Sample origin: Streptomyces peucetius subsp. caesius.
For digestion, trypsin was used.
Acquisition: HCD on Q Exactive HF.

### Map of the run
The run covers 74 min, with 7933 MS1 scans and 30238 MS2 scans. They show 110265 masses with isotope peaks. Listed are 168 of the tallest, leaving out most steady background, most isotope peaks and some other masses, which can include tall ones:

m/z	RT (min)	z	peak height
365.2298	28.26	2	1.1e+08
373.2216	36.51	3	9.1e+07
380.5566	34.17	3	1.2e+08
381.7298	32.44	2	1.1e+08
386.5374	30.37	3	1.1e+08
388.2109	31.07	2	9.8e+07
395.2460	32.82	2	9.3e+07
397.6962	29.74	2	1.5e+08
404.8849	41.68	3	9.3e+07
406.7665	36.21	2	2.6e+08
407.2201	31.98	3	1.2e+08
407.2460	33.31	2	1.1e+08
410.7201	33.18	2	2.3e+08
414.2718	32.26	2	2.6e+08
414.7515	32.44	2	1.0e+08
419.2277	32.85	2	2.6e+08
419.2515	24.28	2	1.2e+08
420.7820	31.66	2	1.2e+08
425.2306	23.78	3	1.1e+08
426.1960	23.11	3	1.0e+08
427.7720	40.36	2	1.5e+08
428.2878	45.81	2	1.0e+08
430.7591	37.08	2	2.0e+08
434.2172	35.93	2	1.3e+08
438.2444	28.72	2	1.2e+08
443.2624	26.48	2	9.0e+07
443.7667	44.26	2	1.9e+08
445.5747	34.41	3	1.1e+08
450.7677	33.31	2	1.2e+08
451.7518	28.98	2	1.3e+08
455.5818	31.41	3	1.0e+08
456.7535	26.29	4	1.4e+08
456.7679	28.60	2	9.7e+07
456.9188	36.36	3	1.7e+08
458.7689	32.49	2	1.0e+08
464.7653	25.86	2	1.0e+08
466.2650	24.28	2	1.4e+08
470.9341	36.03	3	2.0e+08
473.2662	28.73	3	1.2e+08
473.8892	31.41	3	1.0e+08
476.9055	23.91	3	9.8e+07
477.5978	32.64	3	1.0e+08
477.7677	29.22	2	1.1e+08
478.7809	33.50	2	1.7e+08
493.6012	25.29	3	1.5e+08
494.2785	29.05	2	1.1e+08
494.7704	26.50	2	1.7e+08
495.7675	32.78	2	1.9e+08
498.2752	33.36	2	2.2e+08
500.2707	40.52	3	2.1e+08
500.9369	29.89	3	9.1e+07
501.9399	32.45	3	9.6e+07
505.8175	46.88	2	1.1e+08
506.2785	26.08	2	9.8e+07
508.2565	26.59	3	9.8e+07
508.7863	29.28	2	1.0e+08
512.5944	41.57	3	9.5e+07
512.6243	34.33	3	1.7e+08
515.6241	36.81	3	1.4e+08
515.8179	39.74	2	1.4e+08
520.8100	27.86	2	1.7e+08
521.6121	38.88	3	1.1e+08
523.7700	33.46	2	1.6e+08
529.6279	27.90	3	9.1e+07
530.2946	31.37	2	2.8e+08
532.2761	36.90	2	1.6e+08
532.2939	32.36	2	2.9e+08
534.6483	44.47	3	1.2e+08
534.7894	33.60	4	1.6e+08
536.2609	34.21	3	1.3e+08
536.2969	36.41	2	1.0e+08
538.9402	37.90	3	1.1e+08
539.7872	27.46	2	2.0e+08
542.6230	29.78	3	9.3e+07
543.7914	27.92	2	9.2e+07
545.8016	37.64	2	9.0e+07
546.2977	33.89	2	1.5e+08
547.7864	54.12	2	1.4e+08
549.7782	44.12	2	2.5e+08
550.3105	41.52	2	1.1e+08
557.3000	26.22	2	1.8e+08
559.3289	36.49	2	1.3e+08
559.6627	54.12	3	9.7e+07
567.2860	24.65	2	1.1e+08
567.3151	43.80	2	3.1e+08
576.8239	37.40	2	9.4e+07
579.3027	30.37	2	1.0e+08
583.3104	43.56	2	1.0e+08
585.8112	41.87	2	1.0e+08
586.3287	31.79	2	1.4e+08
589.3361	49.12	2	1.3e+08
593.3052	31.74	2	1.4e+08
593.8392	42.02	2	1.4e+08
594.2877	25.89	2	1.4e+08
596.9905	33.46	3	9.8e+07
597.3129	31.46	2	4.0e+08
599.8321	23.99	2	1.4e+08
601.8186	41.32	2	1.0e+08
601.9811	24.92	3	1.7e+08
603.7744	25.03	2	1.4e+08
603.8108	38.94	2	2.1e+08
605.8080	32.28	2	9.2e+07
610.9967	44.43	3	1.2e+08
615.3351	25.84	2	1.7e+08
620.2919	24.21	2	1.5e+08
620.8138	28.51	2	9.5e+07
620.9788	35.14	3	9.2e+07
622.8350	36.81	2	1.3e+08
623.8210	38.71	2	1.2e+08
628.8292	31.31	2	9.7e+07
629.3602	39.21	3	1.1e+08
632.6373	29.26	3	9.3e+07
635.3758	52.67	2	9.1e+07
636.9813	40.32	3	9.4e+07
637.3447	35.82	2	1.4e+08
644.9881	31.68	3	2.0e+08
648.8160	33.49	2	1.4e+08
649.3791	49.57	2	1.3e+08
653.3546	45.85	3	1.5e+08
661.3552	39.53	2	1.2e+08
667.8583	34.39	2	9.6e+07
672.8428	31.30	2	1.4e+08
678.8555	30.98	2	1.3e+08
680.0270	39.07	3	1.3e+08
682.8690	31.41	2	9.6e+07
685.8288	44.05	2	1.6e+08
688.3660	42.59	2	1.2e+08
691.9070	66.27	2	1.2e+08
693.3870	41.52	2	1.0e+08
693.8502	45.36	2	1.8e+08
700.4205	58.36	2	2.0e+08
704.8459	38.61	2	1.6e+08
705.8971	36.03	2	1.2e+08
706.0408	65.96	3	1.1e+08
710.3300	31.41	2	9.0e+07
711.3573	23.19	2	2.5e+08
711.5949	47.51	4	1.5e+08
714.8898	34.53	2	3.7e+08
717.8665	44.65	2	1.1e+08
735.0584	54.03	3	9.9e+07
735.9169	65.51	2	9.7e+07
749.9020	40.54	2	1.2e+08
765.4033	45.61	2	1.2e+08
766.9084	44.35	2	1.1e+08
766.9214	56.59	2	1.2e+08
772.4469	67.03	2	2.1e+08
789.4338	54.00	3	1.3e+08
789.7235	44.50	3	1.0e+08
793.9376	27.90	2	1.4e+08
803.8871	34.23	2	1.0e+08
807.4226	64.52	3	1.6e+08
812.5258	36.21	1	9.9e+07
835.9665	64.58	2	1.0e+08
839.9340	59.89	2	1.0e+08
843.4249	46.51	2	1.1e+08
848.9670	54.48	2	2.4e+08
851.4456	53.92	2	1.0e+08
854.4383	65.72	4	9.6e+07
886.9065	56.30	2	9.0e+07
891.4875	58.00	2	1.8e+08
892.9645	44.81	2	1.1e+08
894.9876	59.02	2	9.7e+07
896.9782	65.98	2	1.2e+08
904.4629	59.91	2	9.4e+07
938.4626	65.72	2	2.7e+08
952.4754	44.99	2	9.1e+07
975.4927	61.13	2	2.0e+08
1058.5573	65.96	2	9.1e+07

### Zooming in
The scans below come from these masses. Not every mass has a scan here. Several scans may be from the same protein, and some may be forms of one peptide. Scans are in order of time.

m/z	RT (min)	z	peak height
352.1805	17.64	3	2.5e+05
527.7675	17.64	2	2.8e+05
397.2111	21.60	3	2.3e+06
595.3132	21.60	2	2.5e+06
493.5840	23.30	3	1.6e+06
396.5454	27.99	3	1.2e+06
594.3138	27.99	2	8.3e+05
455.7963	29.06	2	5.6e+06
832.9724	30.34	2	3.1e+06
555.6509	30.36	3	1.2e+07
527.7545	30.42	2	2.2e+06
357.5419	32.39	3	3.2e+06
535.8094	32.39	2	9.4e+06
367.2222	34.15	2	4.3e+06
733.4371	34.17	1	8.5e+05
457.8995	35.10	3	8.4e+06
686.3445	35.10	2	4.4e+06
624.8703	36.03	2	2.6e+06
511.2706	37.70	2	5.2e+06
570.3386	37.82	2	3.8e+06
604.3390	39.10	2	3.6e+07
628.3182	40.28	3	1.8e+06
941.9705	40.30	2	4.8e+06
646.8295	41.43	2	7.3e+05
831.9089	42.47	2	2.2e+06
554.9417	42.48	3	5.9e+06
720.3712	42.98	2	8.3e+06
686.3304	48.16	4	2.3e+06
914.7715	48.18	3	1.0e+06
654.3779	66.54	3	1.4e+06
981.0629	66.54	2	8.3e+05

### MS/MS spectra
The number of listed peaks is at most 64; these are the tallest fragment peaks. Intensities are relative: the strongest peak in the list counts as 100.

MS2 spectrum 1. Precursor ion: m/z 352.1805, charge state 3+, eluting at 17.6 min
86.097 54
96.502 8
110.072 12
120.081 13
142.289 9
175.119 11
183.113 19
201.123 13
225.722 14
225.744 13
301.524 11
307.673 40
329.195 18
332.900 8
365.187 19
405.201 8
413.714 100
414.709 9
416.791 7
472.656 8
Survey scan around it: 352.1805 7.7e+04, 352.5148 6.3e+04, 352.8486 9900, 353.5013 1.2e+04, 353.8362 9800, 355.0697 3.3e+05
Interpretation: LDPDREPGR
Confidence in the match: 99%
Close rivals: nothing close
Source protein: Phospho-2-dehydro-3-deoxyheptonate aldolase (OGH68_09270, A0ABY6I3V9)
Interpreted peaks:
* 175.119 = y1+
* 329.195 = y3+
* 307.673 = y5++
* 365.187 = y6++
* 413.714 = y7++
* 405.201 = y7-NH3++
* 201.123 = a2+
* 86.097 = imm. L/I

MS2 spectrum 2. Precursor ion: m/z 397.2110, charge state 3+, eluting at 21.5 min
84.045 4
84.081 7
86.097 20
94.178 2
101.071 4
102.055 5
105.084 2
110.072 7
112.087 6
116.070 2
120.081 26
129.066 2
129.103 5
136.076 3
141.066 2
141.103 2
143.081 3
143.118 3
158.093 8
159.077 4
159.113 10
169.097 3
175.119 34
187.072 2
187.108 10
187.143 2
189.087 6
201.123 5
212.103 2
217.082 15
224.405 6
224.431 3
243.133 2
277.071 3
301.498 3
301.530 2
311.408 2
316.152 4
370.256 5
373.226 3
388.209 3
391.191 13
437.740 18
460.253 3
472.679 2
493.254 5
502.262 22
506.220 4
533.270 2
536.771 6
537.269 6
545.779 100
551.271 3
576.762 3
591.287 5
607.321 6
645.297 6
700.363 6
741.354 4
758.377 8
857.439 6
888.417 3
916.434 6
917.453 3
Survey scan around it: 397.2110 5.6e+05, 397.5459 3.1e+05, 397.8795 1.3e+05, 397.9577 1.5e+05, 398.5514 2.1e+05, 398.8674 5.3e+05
Interpretation: VSEVLRDSER
Confidence in the match: 99%
Close rivals: nothing close
Interpreted peaks:
* 175.119 = y1+
* 391.191 = y3+
* 506.220 = y4+
* 388.209 = y6++
* 437.740 = y7++
* 502.262 = y8++
* 545.779 = y9++
* 187.108 = b2+
* 316.152 = b3+
* 158.093 = y1-NH3+
* 645.297 = y5-NH3+
* 758.377 = y6-NH3+
* 857.439 = y7-NH3+
* 493.254 = y8-H2O++
* 536.771 = y9-H2O++
* 537.269 = y9-NH3++
* 169.097 = b2-H2O+
* 159.113 = a2+
* 189.087 = int SE-CO
* 217.082 = int SE
* 84.045 = imm. E-H2O
* 86.097 = imm. L/I
* 102.055 = imm. E
* 112.087 = imm. R-NH3

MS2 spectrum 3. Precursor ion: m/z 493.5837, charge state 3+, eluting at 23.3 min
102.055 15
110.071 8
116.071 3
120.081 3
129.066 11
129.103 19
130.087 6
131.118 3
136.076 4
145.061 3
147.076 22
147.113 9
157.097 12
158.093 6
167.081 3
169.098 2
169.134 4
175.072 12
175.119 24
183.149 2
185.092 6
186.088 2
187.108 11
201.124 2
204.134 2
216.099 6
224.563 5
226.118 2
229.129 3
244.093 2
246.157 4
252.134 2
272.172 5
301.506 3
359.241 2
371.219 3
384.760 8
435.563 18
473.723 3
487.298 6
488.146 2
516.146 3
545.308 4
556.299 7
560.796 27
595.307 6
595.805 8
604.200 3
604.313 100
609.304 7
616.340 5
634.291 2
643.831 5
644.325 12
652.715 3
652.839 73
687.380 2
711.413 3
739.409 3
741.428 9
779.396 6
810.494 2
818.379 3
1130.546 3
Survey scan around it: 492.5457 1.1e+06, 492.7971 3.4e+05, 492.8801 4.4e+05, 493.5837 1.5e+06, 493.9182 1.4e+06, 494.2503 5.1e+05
Interpretation: SSPSGQRYEQLAR
Confidence in the match: 99%
Close rivals: nothing close
Source protein: Phospho-2-dehydro-3-deoxyheptonate aldolase (OGH68_09270, A0ABY6I3V9)
Interpreted peaks:
* 175.119 = y1+
* 246.157 = y2+
* 359.241 = y3+
* 487.298 = y4+
* 616.340 = y5+
* 560.796 = y9++
* 604.313 = y10++
* 652.839 = y11++
* 435.563 = y11+++
* 175.072 = b2+
* 158.093 = y1-NH3+
* 229.129 = y2-NH3+
* 595.307 = y10-H2O++
* 595.805 = y10-NH3++
* 643.831 = y11-H2O++
* 644.325 = y11-NH3++
* 147.076 = a2+
* 145.061 = int SG
* 157.097 = int SP-CO
* 167.081 = int SP-H2O
* 185.092 = int SP
* 186.088 = int GQ
* 102.055 = imm. E
* 136.076 = imm. Y

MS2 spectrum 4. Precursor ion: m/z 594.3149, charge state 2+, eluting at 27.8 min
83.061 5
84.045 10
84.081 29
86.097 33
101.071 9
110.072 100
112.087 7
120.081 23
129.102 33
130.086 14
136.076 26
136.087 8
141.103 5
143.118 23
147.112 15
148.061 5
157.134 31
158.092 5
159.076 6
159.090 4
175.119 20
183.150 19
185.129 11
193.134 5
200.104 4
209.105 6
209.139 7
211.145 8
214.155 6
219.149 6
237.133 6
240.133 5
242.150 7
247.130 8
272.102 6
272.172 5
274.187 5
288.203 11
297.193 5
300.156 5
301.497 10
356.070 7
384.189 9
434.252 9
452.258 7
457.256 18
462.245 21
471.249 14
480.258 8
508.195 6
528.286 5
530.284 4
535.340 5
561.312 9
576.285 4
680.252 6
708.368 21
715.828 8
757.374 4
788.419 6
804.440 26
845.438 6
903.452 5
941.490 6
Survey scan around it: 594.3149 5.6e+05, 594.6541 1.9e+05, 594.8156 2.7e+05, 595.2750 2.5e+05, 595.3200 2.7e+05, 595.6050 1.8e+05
Interpretation: ALGTHPGGIHVE
Confidence in the match: 99%
Close rivals: nothing close
Source protein: Phospho-2-dehydro-3-deoxyheptonate aldolase (OGH68_09270, A0ABY6I3V9)
Interpreted peaks:
* 148.061 = y1+
* 247.130 = y2+
* 384.189 = y3+
* 708.368 = y7+
* 845.438 = y8+
* 185.129 = b2+
* 242.150 = b3+
* 480.258 = b5+
* 804.440 = b9+
* 941.490 = b10+
* 471.249 = b10++
* 462.245 = b5-H2O+
* 157.134 = a2+
* 214.155 = a3+
* 159.076 = int GT
* 209.139 = int HV-CO
* 237.133 = int HV
* 561.312 = int PGGIHV
* 84.045 = imm. E-H2O
* 86.097 = imm. L/I
* 110.072 = imm. H

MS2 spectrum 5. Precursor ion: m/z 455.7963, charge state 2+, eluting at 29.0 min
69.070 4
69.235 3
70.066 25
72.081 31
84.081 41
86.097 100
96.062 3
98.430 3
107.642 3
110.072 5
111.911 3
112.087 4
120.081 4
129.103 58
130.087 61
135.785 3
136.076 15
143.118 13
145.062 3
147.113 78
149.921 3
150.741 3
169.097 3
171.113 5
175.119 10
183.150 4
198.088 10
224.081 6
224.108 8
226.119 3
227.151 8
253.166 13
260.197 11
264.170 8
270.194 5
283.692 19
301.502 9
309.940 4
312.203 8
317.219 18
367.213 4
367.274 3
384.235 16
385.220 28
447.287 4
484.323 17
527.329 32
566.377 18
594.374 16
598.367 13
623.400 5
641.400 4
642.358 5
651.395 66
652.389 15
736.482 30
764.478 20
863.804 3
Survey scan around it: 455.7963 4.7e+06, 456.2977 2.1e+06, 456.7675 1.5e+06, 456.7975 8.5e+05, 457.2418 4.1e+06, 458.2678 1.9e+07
Interpretation: IRNPIGIK
Confidence in the match: 99%
Close rivals: nothing close
Source protein: Phospho-2-dehydro-3-deoxyheptonate aldolase (OGH68_09270, A0ABY6I3V9)
Interpreted peaks:
* 147.113 = y1+
* 260.197 = y2+
* 317.219 = y3+
* 641.400 = y6+
* 270.194 = b2+
* 384.235 = b3+
* 594.374 = b5+
* 651.395 = b6+
* 764.478 = b7+
* 129.103 = y1-H2O+
* 130.087 = y1-NH3+
* 253.166 = b2-NH3+
* 367.213 = b3-NH3+
* 566.377 = a5+
* 623.400 = a6+
* 736.482 = a7+
* 447.287 = prec-NH3++
* 143.118 = int IG-CO
* 171.113 = int IG
* 70.066 = imm. P
* 84.081 = imm. K-NH3
* 86.097 = imm. L/I
* 112.087 = imm. R-NH3

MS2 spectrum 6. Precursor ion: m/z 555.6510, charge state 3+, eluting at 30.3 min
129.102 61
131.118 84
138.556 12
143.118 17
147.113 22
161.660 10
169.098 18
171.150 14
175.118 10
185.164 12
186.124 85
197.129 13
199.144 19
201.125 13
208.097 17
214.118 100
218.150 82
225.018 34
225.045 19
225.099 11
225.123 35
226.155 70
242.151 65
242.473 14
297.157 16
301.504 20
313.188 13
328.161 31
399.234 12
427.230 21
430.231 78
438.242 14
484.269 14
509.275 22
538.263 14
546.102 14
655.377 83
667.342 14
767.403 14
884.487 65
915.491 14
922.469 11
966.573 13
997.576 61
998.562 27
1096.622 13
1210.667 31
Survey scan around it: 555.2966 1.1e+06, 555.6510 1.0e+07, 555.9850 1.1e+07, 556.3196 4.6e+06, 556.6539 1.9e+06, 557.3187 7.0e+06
Interpretation: LQNVNVITQPKPDAK
Confidence in the match: 99%
Close rivals: nothing close
Interpreted peaks:
* 147.113 = y1+
* 218.150 = y2+
* 430.231 = y4+
* 655.377 = y6+
* 884.487 = y8+
* 997.576 = y9+
* 1210.667 = y11+
* 242.151 = b2+
* 129.102 = y1-H2O+
* 201.125 = y2-NH3+
* 225.123 = b2-NH3+
* 438.242 = b4-NH3+
* 313.188 = int VNV
* 328.161 = int NVN
* 427.230 = int NVNV
* 509.275 = int PKPDA

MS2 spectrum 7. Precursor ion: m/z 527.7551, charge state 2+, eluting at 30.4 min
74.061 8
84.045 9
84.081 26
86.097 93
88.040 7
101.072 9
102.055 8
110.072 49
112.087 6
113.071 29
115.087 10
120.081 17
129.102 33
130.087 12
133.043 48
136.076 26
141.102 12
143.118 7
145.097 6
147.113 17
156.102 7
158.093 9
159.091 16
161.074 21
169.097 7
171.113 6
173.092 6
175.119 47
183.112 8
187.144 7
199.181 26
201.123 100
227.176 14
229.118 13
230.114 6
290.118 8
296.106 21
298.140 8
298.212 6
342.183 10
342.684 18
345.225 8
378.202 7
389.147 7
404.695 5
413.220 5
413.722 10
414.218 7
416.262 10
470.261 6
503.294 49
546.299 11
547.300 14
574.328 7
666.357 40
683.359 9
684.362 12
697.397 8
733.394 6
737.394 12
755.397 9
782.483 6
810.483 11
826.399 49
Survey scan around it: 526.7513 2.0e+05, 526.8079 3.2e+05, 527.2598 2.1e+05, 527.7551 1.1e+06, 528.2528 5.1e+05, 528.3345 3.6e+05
Interpretation: DIC[Carbamidomethyl]YSAAVR
Confidence in the match: 99%
Close rivals: nothing close
Interpreted peaks:
* 175.119 = y1+
* 345.225 = y3+
* 416.262 = y4+
* 503.294 = y5+
* 666.357 = y6+
* 229.118 = b2+
* 389.147 = b3+
* 158.093 = y1-NH3+
* 404.695 = y7-H2O++
* 88.040 = a1+
* 201.123 = a2+
* 143.118 = int AV-CO
* 171.113 = int AV
* 230.114 = int SAA
* 86.097 = imm. L/I
* 112.087 = imm. R-NH3
* 133.043 = imm. C(cam)
* 136.076 = imm. Y

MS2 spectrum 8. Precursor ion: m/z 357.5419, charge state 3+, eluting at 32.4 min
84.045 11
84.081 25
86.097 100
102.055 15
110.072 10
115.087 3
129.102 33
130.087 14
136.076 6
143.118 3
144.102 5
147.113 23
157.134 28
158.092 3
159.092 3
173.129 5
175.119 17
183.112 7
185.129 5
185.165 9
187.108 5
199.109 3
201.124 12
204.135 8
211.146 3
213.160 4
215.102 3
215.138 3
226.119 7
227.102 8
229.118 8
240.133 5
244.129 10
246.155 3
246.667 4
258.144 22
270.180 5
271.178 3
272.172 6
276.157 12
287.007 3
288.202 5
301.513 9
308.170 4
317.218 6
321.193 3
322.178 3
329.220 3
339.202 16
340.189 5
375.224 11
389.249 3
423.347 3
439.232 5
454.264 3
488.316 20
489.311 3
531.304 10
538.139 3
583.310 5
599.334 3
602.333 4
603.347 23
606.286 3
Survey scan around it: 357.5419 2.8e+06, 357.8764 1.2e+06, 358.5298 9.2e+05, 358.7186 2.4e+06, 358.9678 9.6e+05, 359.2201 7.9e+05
Interpretation: DKLPELVEK
Confidence in the match: 99%
Close rivals: nothing close
Source protein: Phospho-2-dehydro-3-deoxyheptonate aldolase (OGH68_09270, A0ABY6I3V9)
Interpreted peaks:
* 147.113 = y1+
* 276.157 = y2+
* 375.224 = y3+
* 244.129 = b2+
* 454.264 = b4+
* 583.310 = b5+
* 129.102 = y1-H2O+
* 130.087 = y1-NH3+
* 258.144 = y2-H2O+
* 599.334 = y5-H2O+
* 226.119 = b2-H2O+
* 227.102 = b2-NH3+
* 339.202 = b3-H2O+
* 340.189 = b3-NH3+
* 329.220 = a3+
* 185.165 = int LV-CO
* 201.124 = int VE-CO
* 211.146 = int LP
* 213.160 = int LV
* 229.118 = int VE
* 84.045 = imm. E-H2O
* 84.081 = imm. K-NH3
* 86.097 = imm. L/I
* 102.055 = imm. E

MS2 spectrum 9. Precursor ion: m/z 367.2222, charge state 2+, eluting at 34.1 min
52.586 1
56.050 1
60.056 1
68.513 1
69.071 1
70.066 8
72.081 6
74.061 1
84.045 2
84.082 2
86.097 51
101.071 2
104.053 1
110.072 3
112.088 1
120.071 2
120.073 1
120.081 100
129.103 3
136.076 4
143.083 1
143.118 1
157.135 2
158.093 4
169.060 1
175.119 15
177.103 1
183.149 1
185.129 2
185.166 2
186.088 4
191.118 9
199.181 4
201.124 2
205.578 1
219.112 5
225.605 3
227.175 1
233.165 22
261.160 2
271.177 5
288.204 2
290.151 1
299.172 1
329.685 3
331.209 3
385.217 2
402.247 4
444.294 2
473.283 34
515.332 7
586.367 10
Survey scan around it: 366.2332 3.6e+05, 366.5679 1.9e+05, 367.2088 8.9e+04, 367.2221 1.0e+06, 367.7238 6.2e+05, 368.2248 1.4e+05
Interpretation: FAALGVR
Confidence in the match: 99%
Close rivals: nothing close
Source protein: Class I SAM-dependent methyltransferase (OGH68_21875, A0ABY6IA30)
Interpreted peaks:
* 175.119 = y1+
* 331.209 = y3+
* 444.294 = y4+
* 515.332 = y5+
* 586.367 = y6+
* 219.112 = b2+
* 290.151 = b3+
* 158.093 = y1-NH3+
* 191.118 = a2+
* 143.083 = int AA
* 157.135 = int AL-CO
* 185.129 = int AL
* 72.081 = imm. V
* 86.097 = imm. L/I
* 112.088 = imm. R-NH3
* 120.081 = imm. F

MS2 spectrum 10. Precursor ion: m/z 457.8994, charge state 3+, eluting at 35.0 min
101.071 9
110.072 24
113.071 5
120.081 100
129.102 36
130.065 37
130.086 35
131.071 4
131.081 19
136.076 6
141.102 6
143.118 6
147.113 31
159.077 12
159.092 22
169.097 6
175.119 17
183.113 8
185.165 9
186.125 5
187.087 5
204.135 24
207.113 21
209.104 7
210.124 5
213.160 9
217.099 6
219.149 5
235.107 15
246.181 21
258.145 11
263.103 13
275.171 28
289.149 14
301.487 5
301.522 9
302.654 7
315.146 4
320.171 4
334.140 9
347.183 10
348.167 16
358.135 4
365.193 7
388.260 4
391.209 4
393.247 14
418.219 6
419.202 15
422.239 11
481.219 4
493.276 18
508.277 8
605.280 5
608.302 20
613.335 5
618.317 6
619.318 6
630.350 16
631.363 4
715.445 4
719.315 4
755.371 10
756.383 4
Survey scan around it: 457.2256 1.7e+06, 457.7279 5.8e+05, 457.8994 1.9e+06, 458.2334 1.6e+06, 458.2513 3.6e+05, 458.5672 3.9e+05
Interpretation: QVHAWNQDFVK
Confidence in the match: 99%
Close rivals: nothing close
Source protein: Phospho-2-dehydro-3-deoxyheptonate aldolase (OGH68_09270, A0ABY6I3V9)
Interpreted peaks:
* 147.113 = y1+
* 246.181 = y2+
* 393.247 = y3+
* 508.277 = y4+
* 365.193 = b3+
* 129.102 = y1-H2O+
* 130.086 = y1-NH3+
* 210.124 = b2-H2O+
* 347.183 = b3-H2O+
* 348.167 = b3-NH3+
* 418.219 = b4-H2O+
* 419.202 = b4-NH3+
* 605.280 = b5-NH3+
* 302.654 = b5-H2O++
* 481.219 = b8-H2O++
* 101.071 = a1+
* 209.104 = int HA
* 235.107 = int DF-CO
* 263.103 = int DF
* 358.135 = int NQD
* 110.072 = imm. H
* 120.081 = imm. F
* 159.092 = imm. W

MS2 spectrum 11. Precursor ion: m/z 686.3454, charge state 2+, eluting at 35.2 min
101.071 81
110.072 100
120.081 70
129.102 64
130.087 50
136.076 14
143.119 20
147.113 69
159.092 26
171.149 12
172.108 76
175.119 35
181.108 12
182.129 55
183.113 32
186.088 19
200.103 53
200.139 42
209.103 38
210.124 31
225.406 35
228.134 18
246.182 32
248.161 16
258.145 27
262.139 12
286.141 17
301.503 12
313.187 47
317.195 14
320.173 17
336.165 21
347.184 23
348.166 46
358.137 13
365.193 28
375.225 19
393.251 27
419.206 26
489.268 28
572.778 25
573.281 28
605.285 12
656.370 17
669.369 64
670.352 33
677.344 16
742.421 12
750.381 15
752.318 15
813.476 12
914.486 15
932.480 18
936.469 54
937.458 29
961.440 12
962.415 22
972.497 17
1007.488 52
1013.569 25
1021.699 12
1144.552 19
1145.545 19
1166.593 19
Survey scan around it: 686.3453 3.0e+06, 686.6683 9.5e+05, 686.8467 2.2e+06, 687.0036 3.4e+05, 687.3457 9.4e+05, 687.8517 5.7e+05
The same neutral mass as scan 10, at another charge and at about the same time. The peaks in common include that scan's b3+, y1+, y2+ and y3+.
Interpretation: QVHAWNQDFVK
Confidence in the match: 99%
Close rivals: nothing close
Source protein: Phospho-2-dehydro-3-deoxyheptonate aldolase (OGH68_09270, A0ABY6I3V9)
Interpreted peaks:
* 147.113 = y1+
* 246.182 = y2+
* 393.251 = y3+
* 750.381 = y6+
* 936.469 = y7+
* 1007.488 = y8+
* 1144.552 = y9+
* 572.778 = y9++
* 228.134 = b2+
* 365.193 = b3+
* 129.102 = y1-H2O+
* 130.087 = y1-NH3+
* 210.124 = b2-H2O+
* 347.184 = b3-H2O+
* 348.166 = b3-NH3+
* 419.206 = b4-NH3+
* 605.285 = b5-NH3+
* 961.440 = b8-H2O+
* 962.415 = b8-NH3+
* 101.071 = a1+
* 200.139 = a2+
* 677.344 = prec-H2O++
* 181.108 = int HA-CO
* 209.103 = int HA
* 358.137 = int NQD
* 110.072 = imm. H
* 120.081 = imm. F
* 159.092 = imm. W
* 573.281 = y9++ isotope
* 1145.545 = y9+ isotope

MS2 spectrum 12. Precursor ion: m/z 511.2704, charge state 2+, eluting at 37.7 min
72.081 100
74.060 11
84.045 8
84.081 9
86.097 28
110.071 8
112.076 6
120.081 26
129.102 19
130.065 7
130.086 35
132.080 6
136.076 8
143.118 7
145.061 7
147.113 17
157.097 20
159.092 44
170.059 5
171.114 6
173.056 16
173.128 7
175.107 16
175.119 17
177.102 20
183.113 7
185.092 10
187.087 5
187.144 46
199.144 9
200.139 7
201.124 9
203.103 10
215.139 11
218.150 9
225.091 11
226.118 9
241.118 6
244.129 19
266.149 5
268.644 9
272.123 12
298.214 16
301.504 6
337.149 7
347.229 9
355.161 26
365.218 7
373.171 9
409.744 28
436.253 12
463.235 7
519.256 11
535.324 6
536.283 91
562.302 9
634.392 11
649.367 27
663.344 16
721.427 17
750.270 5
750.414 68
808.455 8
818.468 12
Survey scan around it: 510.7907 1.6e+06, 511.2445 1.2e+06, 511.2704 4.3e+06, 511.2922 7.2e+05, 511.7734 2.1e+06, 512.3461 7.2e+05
Interpretation: DGVTLPTYR
Confidence in the match: 99%
Close rivals: nothing close
Source protein: Phospho-2-dehydro-3-deoxyheptonate aldolase (OGH68_09270, A0ABY6I3V9)
Interpreted peaks:
* 175.119 = y1+
* 536.283 = y4+
* 268.644 = y4++
* 649.367 = y5+
* 750.414 = y6+
* 173.056 = b2+
* 272.123 = b3+
* 373.171 = b4+
* 519.256 = y4-NH3+
* 355.161 = b4-H2O+
* 145.061 = a2+
* 244.129 = a3+
* 129.102 = int GV-CO
* 157.097 = int GV
* 173.128 = int VT-CO
* 183.113 = int VT-H2O
* 187.144 = int TL-CO
* 201.124 = int VT
* 215.139 = int TL
* 72.081 = imm. V
* 74.060 = imm. T
* 86.097 = imm. L/I
* 136.076 = imm. Y
Further peaks fit a co-eluting peptide: TTPSVVAFAK/2 at m/z 510.79, with y1+ 147.113, b2+ 203.103, y2+ 218.150, y3+ 365.218, y4+ 436.253, y5+ 535.324, y6+ 634.392, y7+ 721.427

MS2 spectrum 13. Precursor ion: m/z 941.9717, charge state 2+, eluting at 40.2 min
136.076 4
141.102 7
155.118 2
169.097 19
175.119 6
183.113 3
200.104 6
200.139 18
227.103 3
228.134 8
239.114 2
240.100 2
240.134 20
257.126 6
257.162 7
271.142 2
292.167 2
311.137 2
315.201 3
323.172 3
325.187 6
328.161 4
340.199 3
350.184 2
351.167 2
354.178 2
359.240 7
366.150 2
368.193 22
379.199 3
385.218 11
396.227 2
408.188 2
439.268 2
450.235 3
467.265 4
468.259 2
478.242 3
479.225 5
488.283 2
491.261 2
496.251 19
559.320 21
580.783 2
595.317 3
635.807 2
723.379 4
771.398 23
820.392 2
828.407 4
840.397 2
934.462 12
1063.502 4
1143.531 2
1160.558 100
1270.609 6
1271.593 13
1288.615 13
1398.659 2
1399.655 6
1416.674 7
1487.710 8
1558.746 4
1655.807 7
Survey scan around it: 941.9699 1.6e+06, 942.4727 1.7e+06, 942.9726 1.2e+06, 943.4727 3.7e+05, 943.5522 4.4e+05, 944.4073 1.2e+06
Interpretation: NLPAAQQPEYPDAEALR
Confidence in the match: 99%
Close rivals: nothing close
Source protein: Phospho-2-dehydro-3-deoxyheptonate aldolase (OGH68_09270, A0ABY6I3V9)
Interpreted peaks:
* 175.119 = y1+
* 359.240 = y3+
* 488.283 = y4+
* 559.320 = y5+
* 771.398 = y7+
* 934.462 = y8+
* 1063.502 = y9+
* 1160.558 = y10+
* 580.783 = y10++
* 1288.615 = y11+
* 1416.674 = y12+
* 1487.710 = y13+
* 1558.746 = y14+
* 1655.807 = y15+
* 828.407 = y15++
* 228.134 = b2+
* 325.187 = b3+
* 396.227 = b4+
* 467.265 = b5+
* 595.317 = b6+
* 723.379 = b7+
* 1143.531 = y10-NH3+
* 1270.609 = y11-H2O+
* 1271.593 = y11-NH3+
* 635.807 = y11-H2O++
* 1398.659 = y12-H2O+
* 1399.655 = y12-NH3+
* 379.199 = b4-NH3+
* 450.235 = b5-NH3+
* 200.139 = a2+
* 439.268 = a5+
* 141.102 = int PA-CO
* 169.097 = int PA
* 200.104 = int AQ
* 227.103 = int PE
* 240.134 = int PAA
* 257.126 = int QQ
* 271.142 = int AAQ
* 328.161 = int AQQ
* 354.178 = int QQP
* 368.193 = int PAAQ
* 496.251 = int PAAQQ
* 136.076 = imm. Y

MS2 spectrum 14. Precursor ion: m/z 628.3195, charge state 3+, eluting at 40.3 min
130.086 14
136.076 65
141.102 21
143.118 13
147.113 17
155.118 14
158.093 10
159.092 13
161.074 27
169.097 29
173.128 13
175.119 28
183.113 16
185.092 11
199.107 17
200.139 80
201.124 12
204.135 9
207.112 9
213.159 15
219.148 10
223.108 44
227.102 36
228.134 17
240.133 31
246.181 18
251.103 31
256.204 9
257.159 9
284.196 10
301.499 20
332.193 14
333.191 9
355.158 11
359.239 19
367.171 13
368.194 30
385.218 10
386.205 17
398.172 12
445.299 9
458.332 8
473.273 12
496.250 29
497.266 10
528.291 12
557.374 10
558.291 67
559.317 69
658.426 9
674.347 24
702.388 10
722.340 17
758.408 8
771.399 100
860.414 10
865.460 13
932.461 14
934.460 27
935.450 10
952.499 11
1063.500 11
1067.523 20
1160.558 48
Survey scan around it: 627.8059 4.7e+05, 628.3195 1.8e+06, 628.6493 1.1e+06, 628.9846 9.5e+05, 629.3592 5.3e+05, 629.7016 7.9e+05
Same neutral mass as scan 13, in a different charge state and at about the same time. Recurring here: that scan's b2+, y1+, y3+, y5+, y7+, y8+, y9+ and y10+.
Interpretation: NLPAAQQPEYPDAEALR
Confidence in the match: 90%
Close rivals: nothing close
Source protein: Phospho-2-dehydro-3-deoxyheptonate aldolase (OGH68_09270, A0ABY6I3V9)
Interpreted peaks:
* 175.119 = y1+
* 359.239 = y3+
* 559.317 = y5+
* 674.347 = y6+
* 771.399 = y7+
* 386.205 = y7++
* 934.460 = y8+
* 1063.500 = y9+
* 1160.558 = y10+
* 228.134 = b2+
* 158.093 = y1-NH3+
* 200.139 = a2+
* 240.133 = int PAA
* 355.158 = int QPE
* 368.194 = int PAAQ
* 496.250 = int PAAQQ
* 136.076 = imm. Y

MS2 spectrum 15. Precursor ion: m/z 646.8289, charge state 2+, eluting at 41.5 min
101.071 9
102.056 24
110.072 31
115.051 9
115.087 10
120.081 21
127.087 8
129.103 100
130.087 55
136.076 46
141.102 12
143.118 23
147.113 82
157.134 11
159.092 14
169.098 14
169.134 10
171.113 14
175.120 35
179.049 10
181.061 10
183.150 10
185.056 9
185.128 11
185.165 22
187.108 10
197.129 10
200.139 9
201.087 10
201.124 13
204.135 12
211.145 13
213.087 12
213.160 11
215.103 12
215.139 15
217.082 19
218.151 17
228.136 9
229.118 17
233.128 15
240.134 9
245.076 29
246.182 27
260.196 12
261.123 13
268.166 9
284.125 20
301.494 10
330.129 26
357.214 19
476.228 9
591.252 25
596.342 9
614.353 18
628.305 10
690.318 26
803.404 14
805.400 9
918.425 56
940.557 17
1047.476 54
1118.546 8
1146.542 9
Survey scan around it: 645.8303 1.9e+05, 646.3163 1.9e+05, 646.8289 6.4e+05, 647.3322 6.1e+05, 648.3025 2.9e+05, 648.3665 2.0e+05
Interpretation: [Carbamidomethyl]-RFDDVLDEVK
Confidence in the match: 50%
Close rivals: RFD[Carbamidomethyl]DVLDEVK (prob. 20%)
The doubt is over which residue is modified.
Source protein: Phospho-2-dehydro-3-deoxyheptonate aldolase (OGH68_09270, A0ABY6I3V9), if the peptide is right
Interpreted peaks (top candidate):
* 147.113 = y1+
* 246.182 = y2+
* 476.228 = b3+
* 591.252 = b4+
* 690.318 = b5+
* 803.404 = b6+
* 918.425 = b7+
* 1047.476 = b8+
* 1146.542 = b9+
* 129.103 = y1-H2O+
* 130.087 = y1-NH3+
* 357.214 = y3-H2O+
* 1118.546 = a9+
* 330.129 = int DDV
* 102.056 = imm. E
* 120.081 = imm. F

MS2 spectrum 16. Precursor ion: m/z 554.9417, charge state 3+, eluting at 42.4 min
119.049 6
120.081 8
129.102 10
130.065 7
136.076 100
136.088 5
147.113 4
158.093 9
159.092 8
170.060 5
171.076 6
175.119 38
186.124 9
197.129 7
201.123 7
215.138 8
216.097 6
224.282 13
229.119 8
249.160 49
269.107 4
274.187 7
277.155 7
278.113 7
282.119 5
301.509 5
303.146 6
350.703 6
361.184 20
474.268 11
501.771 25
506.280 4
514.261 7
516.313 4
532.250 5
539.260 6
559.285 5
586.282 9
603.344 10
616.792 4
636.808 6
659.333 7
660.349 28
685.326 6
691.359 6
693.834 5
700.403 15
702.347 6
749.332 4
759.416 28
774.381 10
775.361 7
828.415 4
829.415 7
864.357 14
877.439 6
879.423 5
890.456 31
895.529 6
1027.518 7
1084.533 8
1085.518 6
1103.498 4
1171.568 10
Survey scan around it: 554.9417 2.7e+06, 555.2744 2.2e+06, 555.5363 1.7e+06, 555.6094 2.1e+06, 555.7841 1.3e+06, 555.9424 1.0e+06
Interpretation: LYNTSGHMVWIGER
Confidence in the match: 99%
Close rivals: nothing close
Source protein: Phospho-2-dehydro-3-deoxyheptonate aldolase (OGH68_09270, A0ABY6I3V9)
Interpreted peaks:
* 175.119 = y1+
* 361.184 = y3+
* 474.268 = y4+
* 660.349 = y5+
* 759.416 = y6+
* 890.456 = y7+
* 1027.518 = y8+
* 514.261 = y8++
* 1084.533 = y9+
* 1171.568 = y10+
* 636.808 = y11++
* 693.834 = y12++
* 775.361 = y13++
* 277.155 = b2+
* 158.093 = y1-NH3+
* 685.326 = y12-NH3++
* 249.160 = a2+
* 216.097 = int NT
* 269.107 = int HM
* 278.113 = int YN
* 282.119 = int SGH
* 136.076 = imm. Y
* 159.092 = imm. W

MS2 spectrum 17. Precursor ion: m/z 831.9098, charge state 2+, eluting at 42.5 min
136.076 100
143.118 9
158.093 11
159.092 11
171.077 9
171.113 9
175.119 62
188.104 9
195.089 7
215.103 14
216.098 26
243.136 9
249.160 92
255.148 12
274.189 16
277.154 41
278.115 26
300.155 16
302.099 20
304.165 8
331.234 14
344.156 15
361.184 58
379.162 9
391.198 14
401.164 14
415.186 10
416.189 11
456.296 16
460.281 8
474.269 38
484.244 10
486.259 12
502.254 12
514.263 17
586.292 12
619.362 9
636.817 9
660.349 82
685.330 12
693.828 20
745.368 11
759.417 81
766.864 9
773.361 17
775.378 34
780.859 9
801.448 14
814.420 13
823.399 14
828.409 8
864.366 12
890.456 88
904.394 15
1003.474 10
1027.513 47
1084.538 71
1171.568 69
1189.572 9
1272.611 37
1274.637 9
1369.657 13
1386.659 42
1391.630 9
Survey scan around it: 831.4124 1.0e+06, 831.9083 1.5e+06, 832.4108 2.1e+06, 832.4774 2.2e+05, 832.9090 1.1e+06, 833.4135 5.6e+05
Same neutral mass as scan 16, at another charge and at about the same time. The peaks in common include scan 16's y7+, y8+, y8++, y9+, y10+, y11++, y12++ and y13++.
Interpretation: LYNTSGHMVWIGER
Confidence in the match: 99%
Close rivals: nothing close
Source protein: Phospho-2-dehydro-3-deoxyheptonate aldolase (OGH68_09270, A0ABY6I3V9)
Interpreted peaks:
* 175.119 = y1+
* 304.165 = y2+
* 361.184 = y3+
* 474.269 = y4+
* 660.349 = y5+
* 759.417 = y6+
* 890.456 = y7+
* 1027.513 = y8+
* 514.263 = y8++
* 1084.538 = y9+
* 1171.568 = y10+
* 586.292 = y10++
* 1272.611 = y11+
* 636.817 = y11++
* 1386.659 = y12+
* 693.828 = y12++
* 775.378 = y13++
* 277.154 = b2+
* 391.198 = b3+
* 773.361 = b7+
* 904.394 = b8+
* 1003.474 = b9+
* 158.093 = y1-NH3+
* 344.156 = y3-NH3+
* 685.330 = y12-NH3++
* 766.864 = y13-NH3++
* 249.160 = a2+
* 745.368 = a7+
* 823.399 = prec-NH3++
* 143.118 = int IG-CO
* 171.113 = int IG
* 188.104 = int NT-CO
* 195.089 = int GH
* 216.098 = int NT
* 278.115 = int YN
* 300.155 = int IGE
* 379.162 = int YNT
* 136.076 = imm. Y
* 159.092 = imm. W

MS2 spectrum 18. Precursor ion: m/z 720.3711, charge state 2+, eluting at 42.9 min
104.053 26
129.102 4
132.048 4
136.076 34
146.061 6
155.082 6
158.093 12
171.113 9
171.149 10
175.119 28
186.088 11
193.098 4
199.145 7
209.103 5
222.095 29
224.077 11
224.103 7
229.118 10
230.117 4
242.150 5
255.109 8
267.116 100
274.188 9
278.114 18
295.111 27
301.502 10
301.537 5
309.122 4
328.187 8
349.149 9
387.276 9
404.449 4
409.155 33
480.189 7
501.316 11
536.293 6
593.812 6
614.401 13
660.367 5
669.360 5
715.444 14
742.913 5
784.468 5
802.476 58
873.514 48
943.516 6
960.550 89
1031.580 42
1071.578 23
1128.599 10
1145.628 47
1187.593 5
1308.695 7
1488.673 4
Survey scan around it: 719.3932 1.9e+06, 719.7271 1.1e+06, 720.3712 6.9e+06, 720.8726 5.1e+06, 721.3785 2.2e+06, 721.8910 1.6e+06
Interpretation: MYNASASTLNLVR
Confidence in the match: 99%
Close rivals: nothing close
Source protein: Phospho-2-dehydro-3-deoxyheptonate aldolase (OGH68_09270, A0ABY6I3V9)
Interpreted peaks:
* 175.119 = y1+
* 274.188 = y2+
* 387.276 = y3+
* 501.316 = y4+
* 614.401 = y5+
* 715.444 = y6+
* 802.476 = y7+
* 873.514 = y8+
* 960.550 = y9+
* 1031.580 = y10+
* 1145.628 = y11+
* 1308.695 = y12+
* 295.111 = b2+
* 409.155 = b3+
* 480.189 = b4+
* 158.093 = y1-NH3+
* 784.468 = y7-H2O+
* 943.516 = y9-NH3+
* 1128.599 = y11-NH3+
* 267.116 = a2+
* 186.088 = int NA
* 278.114 = int YN
* 349.149 = int YNA
* 104.053 = imm. M
* 136.076 = imm. Y

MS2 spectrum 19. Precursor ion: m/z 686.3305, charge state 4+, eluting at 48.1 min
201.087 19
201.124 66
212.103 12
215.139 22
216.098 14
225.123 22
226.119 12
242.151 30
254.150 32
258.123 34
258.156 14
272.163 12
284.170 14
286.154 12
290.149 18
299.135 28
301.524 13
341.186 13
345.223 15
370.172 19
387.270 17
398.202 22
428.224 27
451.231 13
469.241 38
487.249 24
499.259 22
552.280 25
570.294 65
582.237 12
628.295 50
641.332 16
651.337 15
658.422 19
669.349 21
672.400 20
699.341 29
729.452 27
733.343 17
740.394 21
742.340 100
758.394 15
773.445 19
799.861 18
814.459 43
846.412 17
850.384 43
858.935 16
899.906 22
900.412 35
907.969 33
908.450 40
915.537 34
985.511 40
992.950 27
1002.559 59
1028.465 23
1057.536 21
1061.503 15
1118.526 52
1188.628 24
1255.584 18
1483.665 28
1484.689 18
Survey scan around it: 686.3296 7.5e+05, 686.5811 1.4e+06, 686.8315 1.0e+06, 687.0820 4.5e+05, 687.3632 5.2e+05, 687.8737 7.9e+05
Interpretation: VTASGATVAWVTDPMHGNTFEAASGHK
Confidence in the match: 99%
Close rivals: nothing close
Source protein: Phospho-2-dehydro-3-deoxyheptonate aldolase (OGH68_09270, A0ABY6I3V9)
Interpreted peaks:
* 284.170 = y2+
* 428.224 = y4+
* 499.259 = y5+
* 570.294 = y6+
* 699.341 = y7+
* 846.412 = y8+
* 1061.503 = y10+
* 1118.526 = y11+
* 1255.584 = y12+
* 628.295 = y12++
* 1483.665 = y14+
* 742.340 = y14++
* 799.861 = y15++
* 850.384 = y16++
* 899.906 = y17++
* 992.950 = y18++
* 1028.465 = y19++
* 201.124 = b2+
* 272.163 = b3+
* 487.249 = b6+
* 758.394 = b9+
* 552.280 = y6-H2O+
* 733.343 = y14-H2O++
* 254.150 = b3-H2O+
* 341.186 = b4-H2O+
* 398.202 = b5-H2O+
* 469.241 = b6-H2O+
* 669.349 = b8-H2O+
* 740.394 = b9-H2O+
* 201.087 = int EA
* 216.098 = int NT
* 258.123 = int AW
* 286.154 = int WV
* 900.412 = y17++ isotope

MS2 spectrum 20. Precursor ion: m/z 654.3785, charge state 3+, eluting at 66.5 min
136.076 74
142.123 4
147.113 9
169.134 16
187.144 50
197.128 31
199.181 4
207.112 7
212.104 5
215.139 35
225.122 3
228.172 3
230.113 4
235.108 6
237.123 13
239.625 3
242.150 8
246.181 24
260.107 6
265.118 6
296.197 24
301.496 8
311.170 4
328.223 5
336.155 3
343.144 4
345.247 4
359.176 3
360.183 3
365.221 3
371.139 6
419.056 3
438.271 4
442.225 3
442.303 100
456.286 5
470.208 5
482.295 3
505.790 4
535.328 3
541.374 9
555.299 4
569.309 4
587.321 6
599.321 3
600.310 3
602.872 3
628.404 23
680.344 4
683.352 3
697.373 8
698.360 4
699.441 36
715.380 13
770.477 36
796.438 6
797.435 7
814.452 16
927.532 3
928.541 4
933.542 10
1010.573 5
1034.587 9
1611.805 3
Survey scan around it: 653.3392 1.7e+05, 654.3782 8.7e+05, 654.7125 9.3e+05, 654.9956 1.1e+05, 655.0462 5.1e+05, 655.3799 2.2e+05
Interpretation: TLLQMGAVLTYAASVPVVK
Confidence in the match: 99%
Close rivals: nothing close
Source protein: Phospho-2-dehydro-3-deoxyheptonate aldolase (OGH68_09270, A0ABY6I3V9)
Interpreted peaks:
* 147.113 = y1+
* 246.181 = y2+
* 345.247 = y3+
* 442.303 = y4+
* 541.374 = y5+
* 628.404 = y6+
* 699.441 = y7+
* 770.477 = y8+
* 933.542 = y9+
* 1034.587 = y10+
* 215.139 = b2+
* 328.223 = b3+
* 456.286 = b4+
* 587.321 = b5+
* 715.380 = b7+
* 814.452 = b8+
* 927.532 = b9+
* 228.172 = y2-H2O+
* 197.128 = b2-H2O+
* 438.271 = b4-H2O+
* 569.309 = b5-H2O+
* 697.373 = b7-H2O+
* 698.360 = b7-NH3+
* 796.438 = b8-H2O+
* 1010.573 = b10-H2O+
* 187.144 = a2+
* 207.112 = int YA-CO
* 212.104 = int AAS-H2O
* 230.113 = int AAS
* 235.108 = int YA
* 237.123 = int TY-CO
* 242.150 = int LQ
* 260.107 = int QM
* 265.118 = int TY
* 296.197 = int VPV
* 336.155 = int TYA
* 359.176 = int MGAV
* 136.076 = imm. Y
* 928.541 = b9+ isotope

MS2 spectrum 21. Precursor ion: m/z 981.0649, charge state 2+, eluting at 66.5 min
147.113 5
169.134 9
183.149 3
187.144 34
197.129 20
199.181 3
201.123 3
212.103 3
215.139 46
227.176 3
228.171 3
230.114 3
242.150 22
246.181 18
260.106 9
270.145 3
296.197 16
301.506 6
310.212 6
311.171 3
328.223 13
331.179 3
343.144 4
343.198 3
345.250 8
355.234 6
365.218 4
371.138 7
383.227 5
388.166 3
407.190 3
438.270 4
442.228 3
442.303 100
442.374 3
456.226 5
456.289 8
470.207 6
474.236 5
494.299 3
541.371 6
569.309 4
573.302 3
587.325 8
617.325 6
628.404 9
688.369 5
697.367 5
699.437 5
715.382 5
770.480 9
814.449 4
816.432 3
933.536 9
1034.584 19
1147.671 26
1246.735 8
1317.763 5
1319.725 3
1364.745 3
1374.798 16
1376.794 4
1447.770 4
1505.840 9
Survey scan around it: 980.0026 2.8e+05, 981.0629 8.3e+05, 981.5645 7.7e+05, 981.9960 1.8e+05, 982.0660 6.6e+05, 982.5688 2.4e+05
The same neutral mass as scan 20, in a different charge state and at about the same time. Shared peaks include that scan's y3+, y4+, y5+, y6+, y7+, y8+, y9+ and y10+.
Interpretation: TLLQMGAVLTYAASVPVVK
Confidence in the match: 99%
Close rivals: nothing close
Source protein: Phospho-2-dehydro-3-deoxyheptonate aldolase (OGH68_09270, A0ABY6I3V9)
Interpreted peaks:
* 147.113 = y1+
* 246.181 = y2+
* 345.250 = y3+
* 442.303 = y4+
* 541.371 = y5+
* 628.404 = y6+
* 699.437 = y7+
* 770.480 = y8+
* 933.536 = y9+
* 1034.584 = y10+
* 1147.671 = y11+
* 1246.735 = y12+
* 1374.798 = y14+
* 1505.840 = y15+
* 215.139 = b2+
* 328.223 = b3+
* 587.325 = b5+
* 715.382 = b7+
* 814.449 = b8+
* 228.171 = y2-H2O+
* 197.129 = b2-H2O+
* 310.212 = b3-H2O+
* 438.270 = b4-H2O+
* 569.309 = b5-H2O+
* 697.367 = b7-H2O+
* 187.144 = a2+
* 199.181 = int LL-CO
* 212.103 = int AAS-H2O
* 227.176 = int LL
* 230.114 = int AAS
* 242.150 = int LQ
* 260.106 = int QM
* 296.197 = int VPV
* 355.234 = int LLQ
* 383.227 = int SVPV
* 388.166 = int QMGA
* 407.190 = int TYAA

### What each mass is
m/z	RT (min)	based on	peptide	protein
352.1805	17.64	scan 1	LDPDREPGR	Phospho-2-dehydro-3-deoxyheptonate aldolase (A0ABY6I3V9)
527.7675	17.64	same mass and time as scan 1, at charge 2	LDPDREPGR	Phospho-2-dehydro-3-deoxyheptonate aldolase (A0ABY6I3V9)
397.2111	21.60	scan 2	VSEVLRDSER	-
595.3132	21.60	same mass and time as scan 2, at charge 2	VSEVLRDSER	-
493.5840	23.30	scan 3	SSPSGQRYEQLAR	Phospho-2-dehydro-3-deoxyheptonate aldolase (A0ABY6I3V9)
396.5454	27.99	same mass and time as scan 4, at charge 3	ALGTHPGGIHVE	Phospho-2-dehydro-3-deoxyheptonate aldolase (A0ABY6I3V9)
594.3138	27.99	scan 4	ALGTHPGGIHVE	Phospho-2-dehydro-3-deoxyheptonate aldolase (A0ABY6I3V9)
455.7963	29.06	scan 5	IRNPIGIK	Phospho-2-dehydro-3-deoxyheptonate aldolase (A0ABY6I3V9)
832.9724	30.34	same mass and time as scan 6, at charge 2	LQNVNVITQPKPDAK	-
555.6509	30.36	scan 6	LQNVNVITQPKPDAK	-
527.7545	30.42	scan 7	DIC[Carbamidomethyl]YSAAVR	-
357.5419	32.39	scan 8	DKLPELVEK	Phospho-2-dehydro-3-deoxyheptonate aldolase (A0ABY6I3V9)
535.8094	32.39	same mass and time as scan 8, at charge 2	DKLPELVEK	Phospho-2-dehydro-3-deoxyheptonate aldolase (A0ABY6I3V9)
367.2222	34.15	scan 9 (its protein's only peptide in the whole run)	FAALGVR	Class I SAM-dependent methyltransferase (A0ABY6IA30) (rests on one peptide)
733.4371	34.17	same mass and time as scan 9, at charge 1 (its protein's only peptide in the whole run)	FAALGVR	Class I SAM-dependent methyltransferase (A0ABY6IA30) (rests on one peptide)
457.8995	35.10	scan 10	QVHAWNQDFVK	Phospho-2-dehydro-3-deoxyheptonate aldolase (A0ABY6I3V9)
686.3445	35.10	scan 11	QVHAWNQDFVK	Phospho-2-dehydro-3-deoxyheptonate aldolase (A0ABY6I3V9)
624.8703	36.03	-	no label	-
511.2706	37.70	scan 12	DGVTLPTYR	Phospho-2-dehydro-3-deoxyheptonate aldolase (A0ABY6I3V9)
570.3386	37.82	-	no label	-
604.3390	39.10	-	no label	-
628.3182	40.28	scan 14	NLPAAQQPEYPDAEALR	Phospho-2-dehydro-3-deoxyheptonate aldolase (A0ABY6I3V9)
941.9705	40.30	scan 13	NLPAAQQPEYPDAEALR	Phospho-2-dehydro-3-deoxyheptonate aldolase (A0ABY6I3V9)
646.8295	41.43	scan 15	[Carbamidomethyl]-RFDDVLDEVK (only a guess)	Phospho-2-dehydro-3-deoxyheptonate aldolase (A0ABY6I3V9), if the peptide is right
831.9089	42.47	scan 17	LYNTSGHMVWIGER	Phospho-2-dehydro-3-deoxyheptonate aldolase (A0ABY6I3V9)
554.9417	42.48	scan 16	LYNTSGHMVWIGER	Phospho-2-dehydro-3-deoxyheptonate aldolase (A0ABY6I3V9)
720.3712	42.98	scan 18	MYNASASTLNLVR	Phospho-2-dehydro-3-deoxyheptonate aldolase (A0ABY6I3V9)
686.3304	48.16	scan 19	VTASGATVAWVTDPMHGNTFEAASGHK	Phospho-2-dehydro-3-deoxyheptonate aldolase (A0ABY6I3V9)
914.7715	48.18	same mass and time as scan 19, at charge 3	VTASGATVAWVTDPMHGNTFEAASGHK	Phospho-2-dehydro-3-deoxyheptonate aldolase (A0ABY6I3V9)
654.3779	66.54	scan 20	TLLQMGAVLTYAASVPVVK	Phospho-2-dehydro-3-deoxyheptonate aldolase (A0ABY6I3V9)
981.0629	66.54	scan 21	TLLQMGAVLTYAASVPVVK	Phospho-2-dehydro-3-deoxyheptonate aldolase (A0ABY6I3V9)

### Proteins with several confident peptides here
- Scans 1, 3, 4, 5, 8, 10, 11, 12, 13, 14, 16, 17, 18, 19, 20 and 21: 12 peptides of Phospho-2-dehydro-3-deoxyheptonate aldolase (OGH68_09270, A0ABY6I3V9). These scans cover residues 17-33, 92-110, 130-138, 162-174, 186-209, 258-271, 286-293, 310-318, 332-367 and 387-398 of its 450 residues. Scan 15 may belong here too.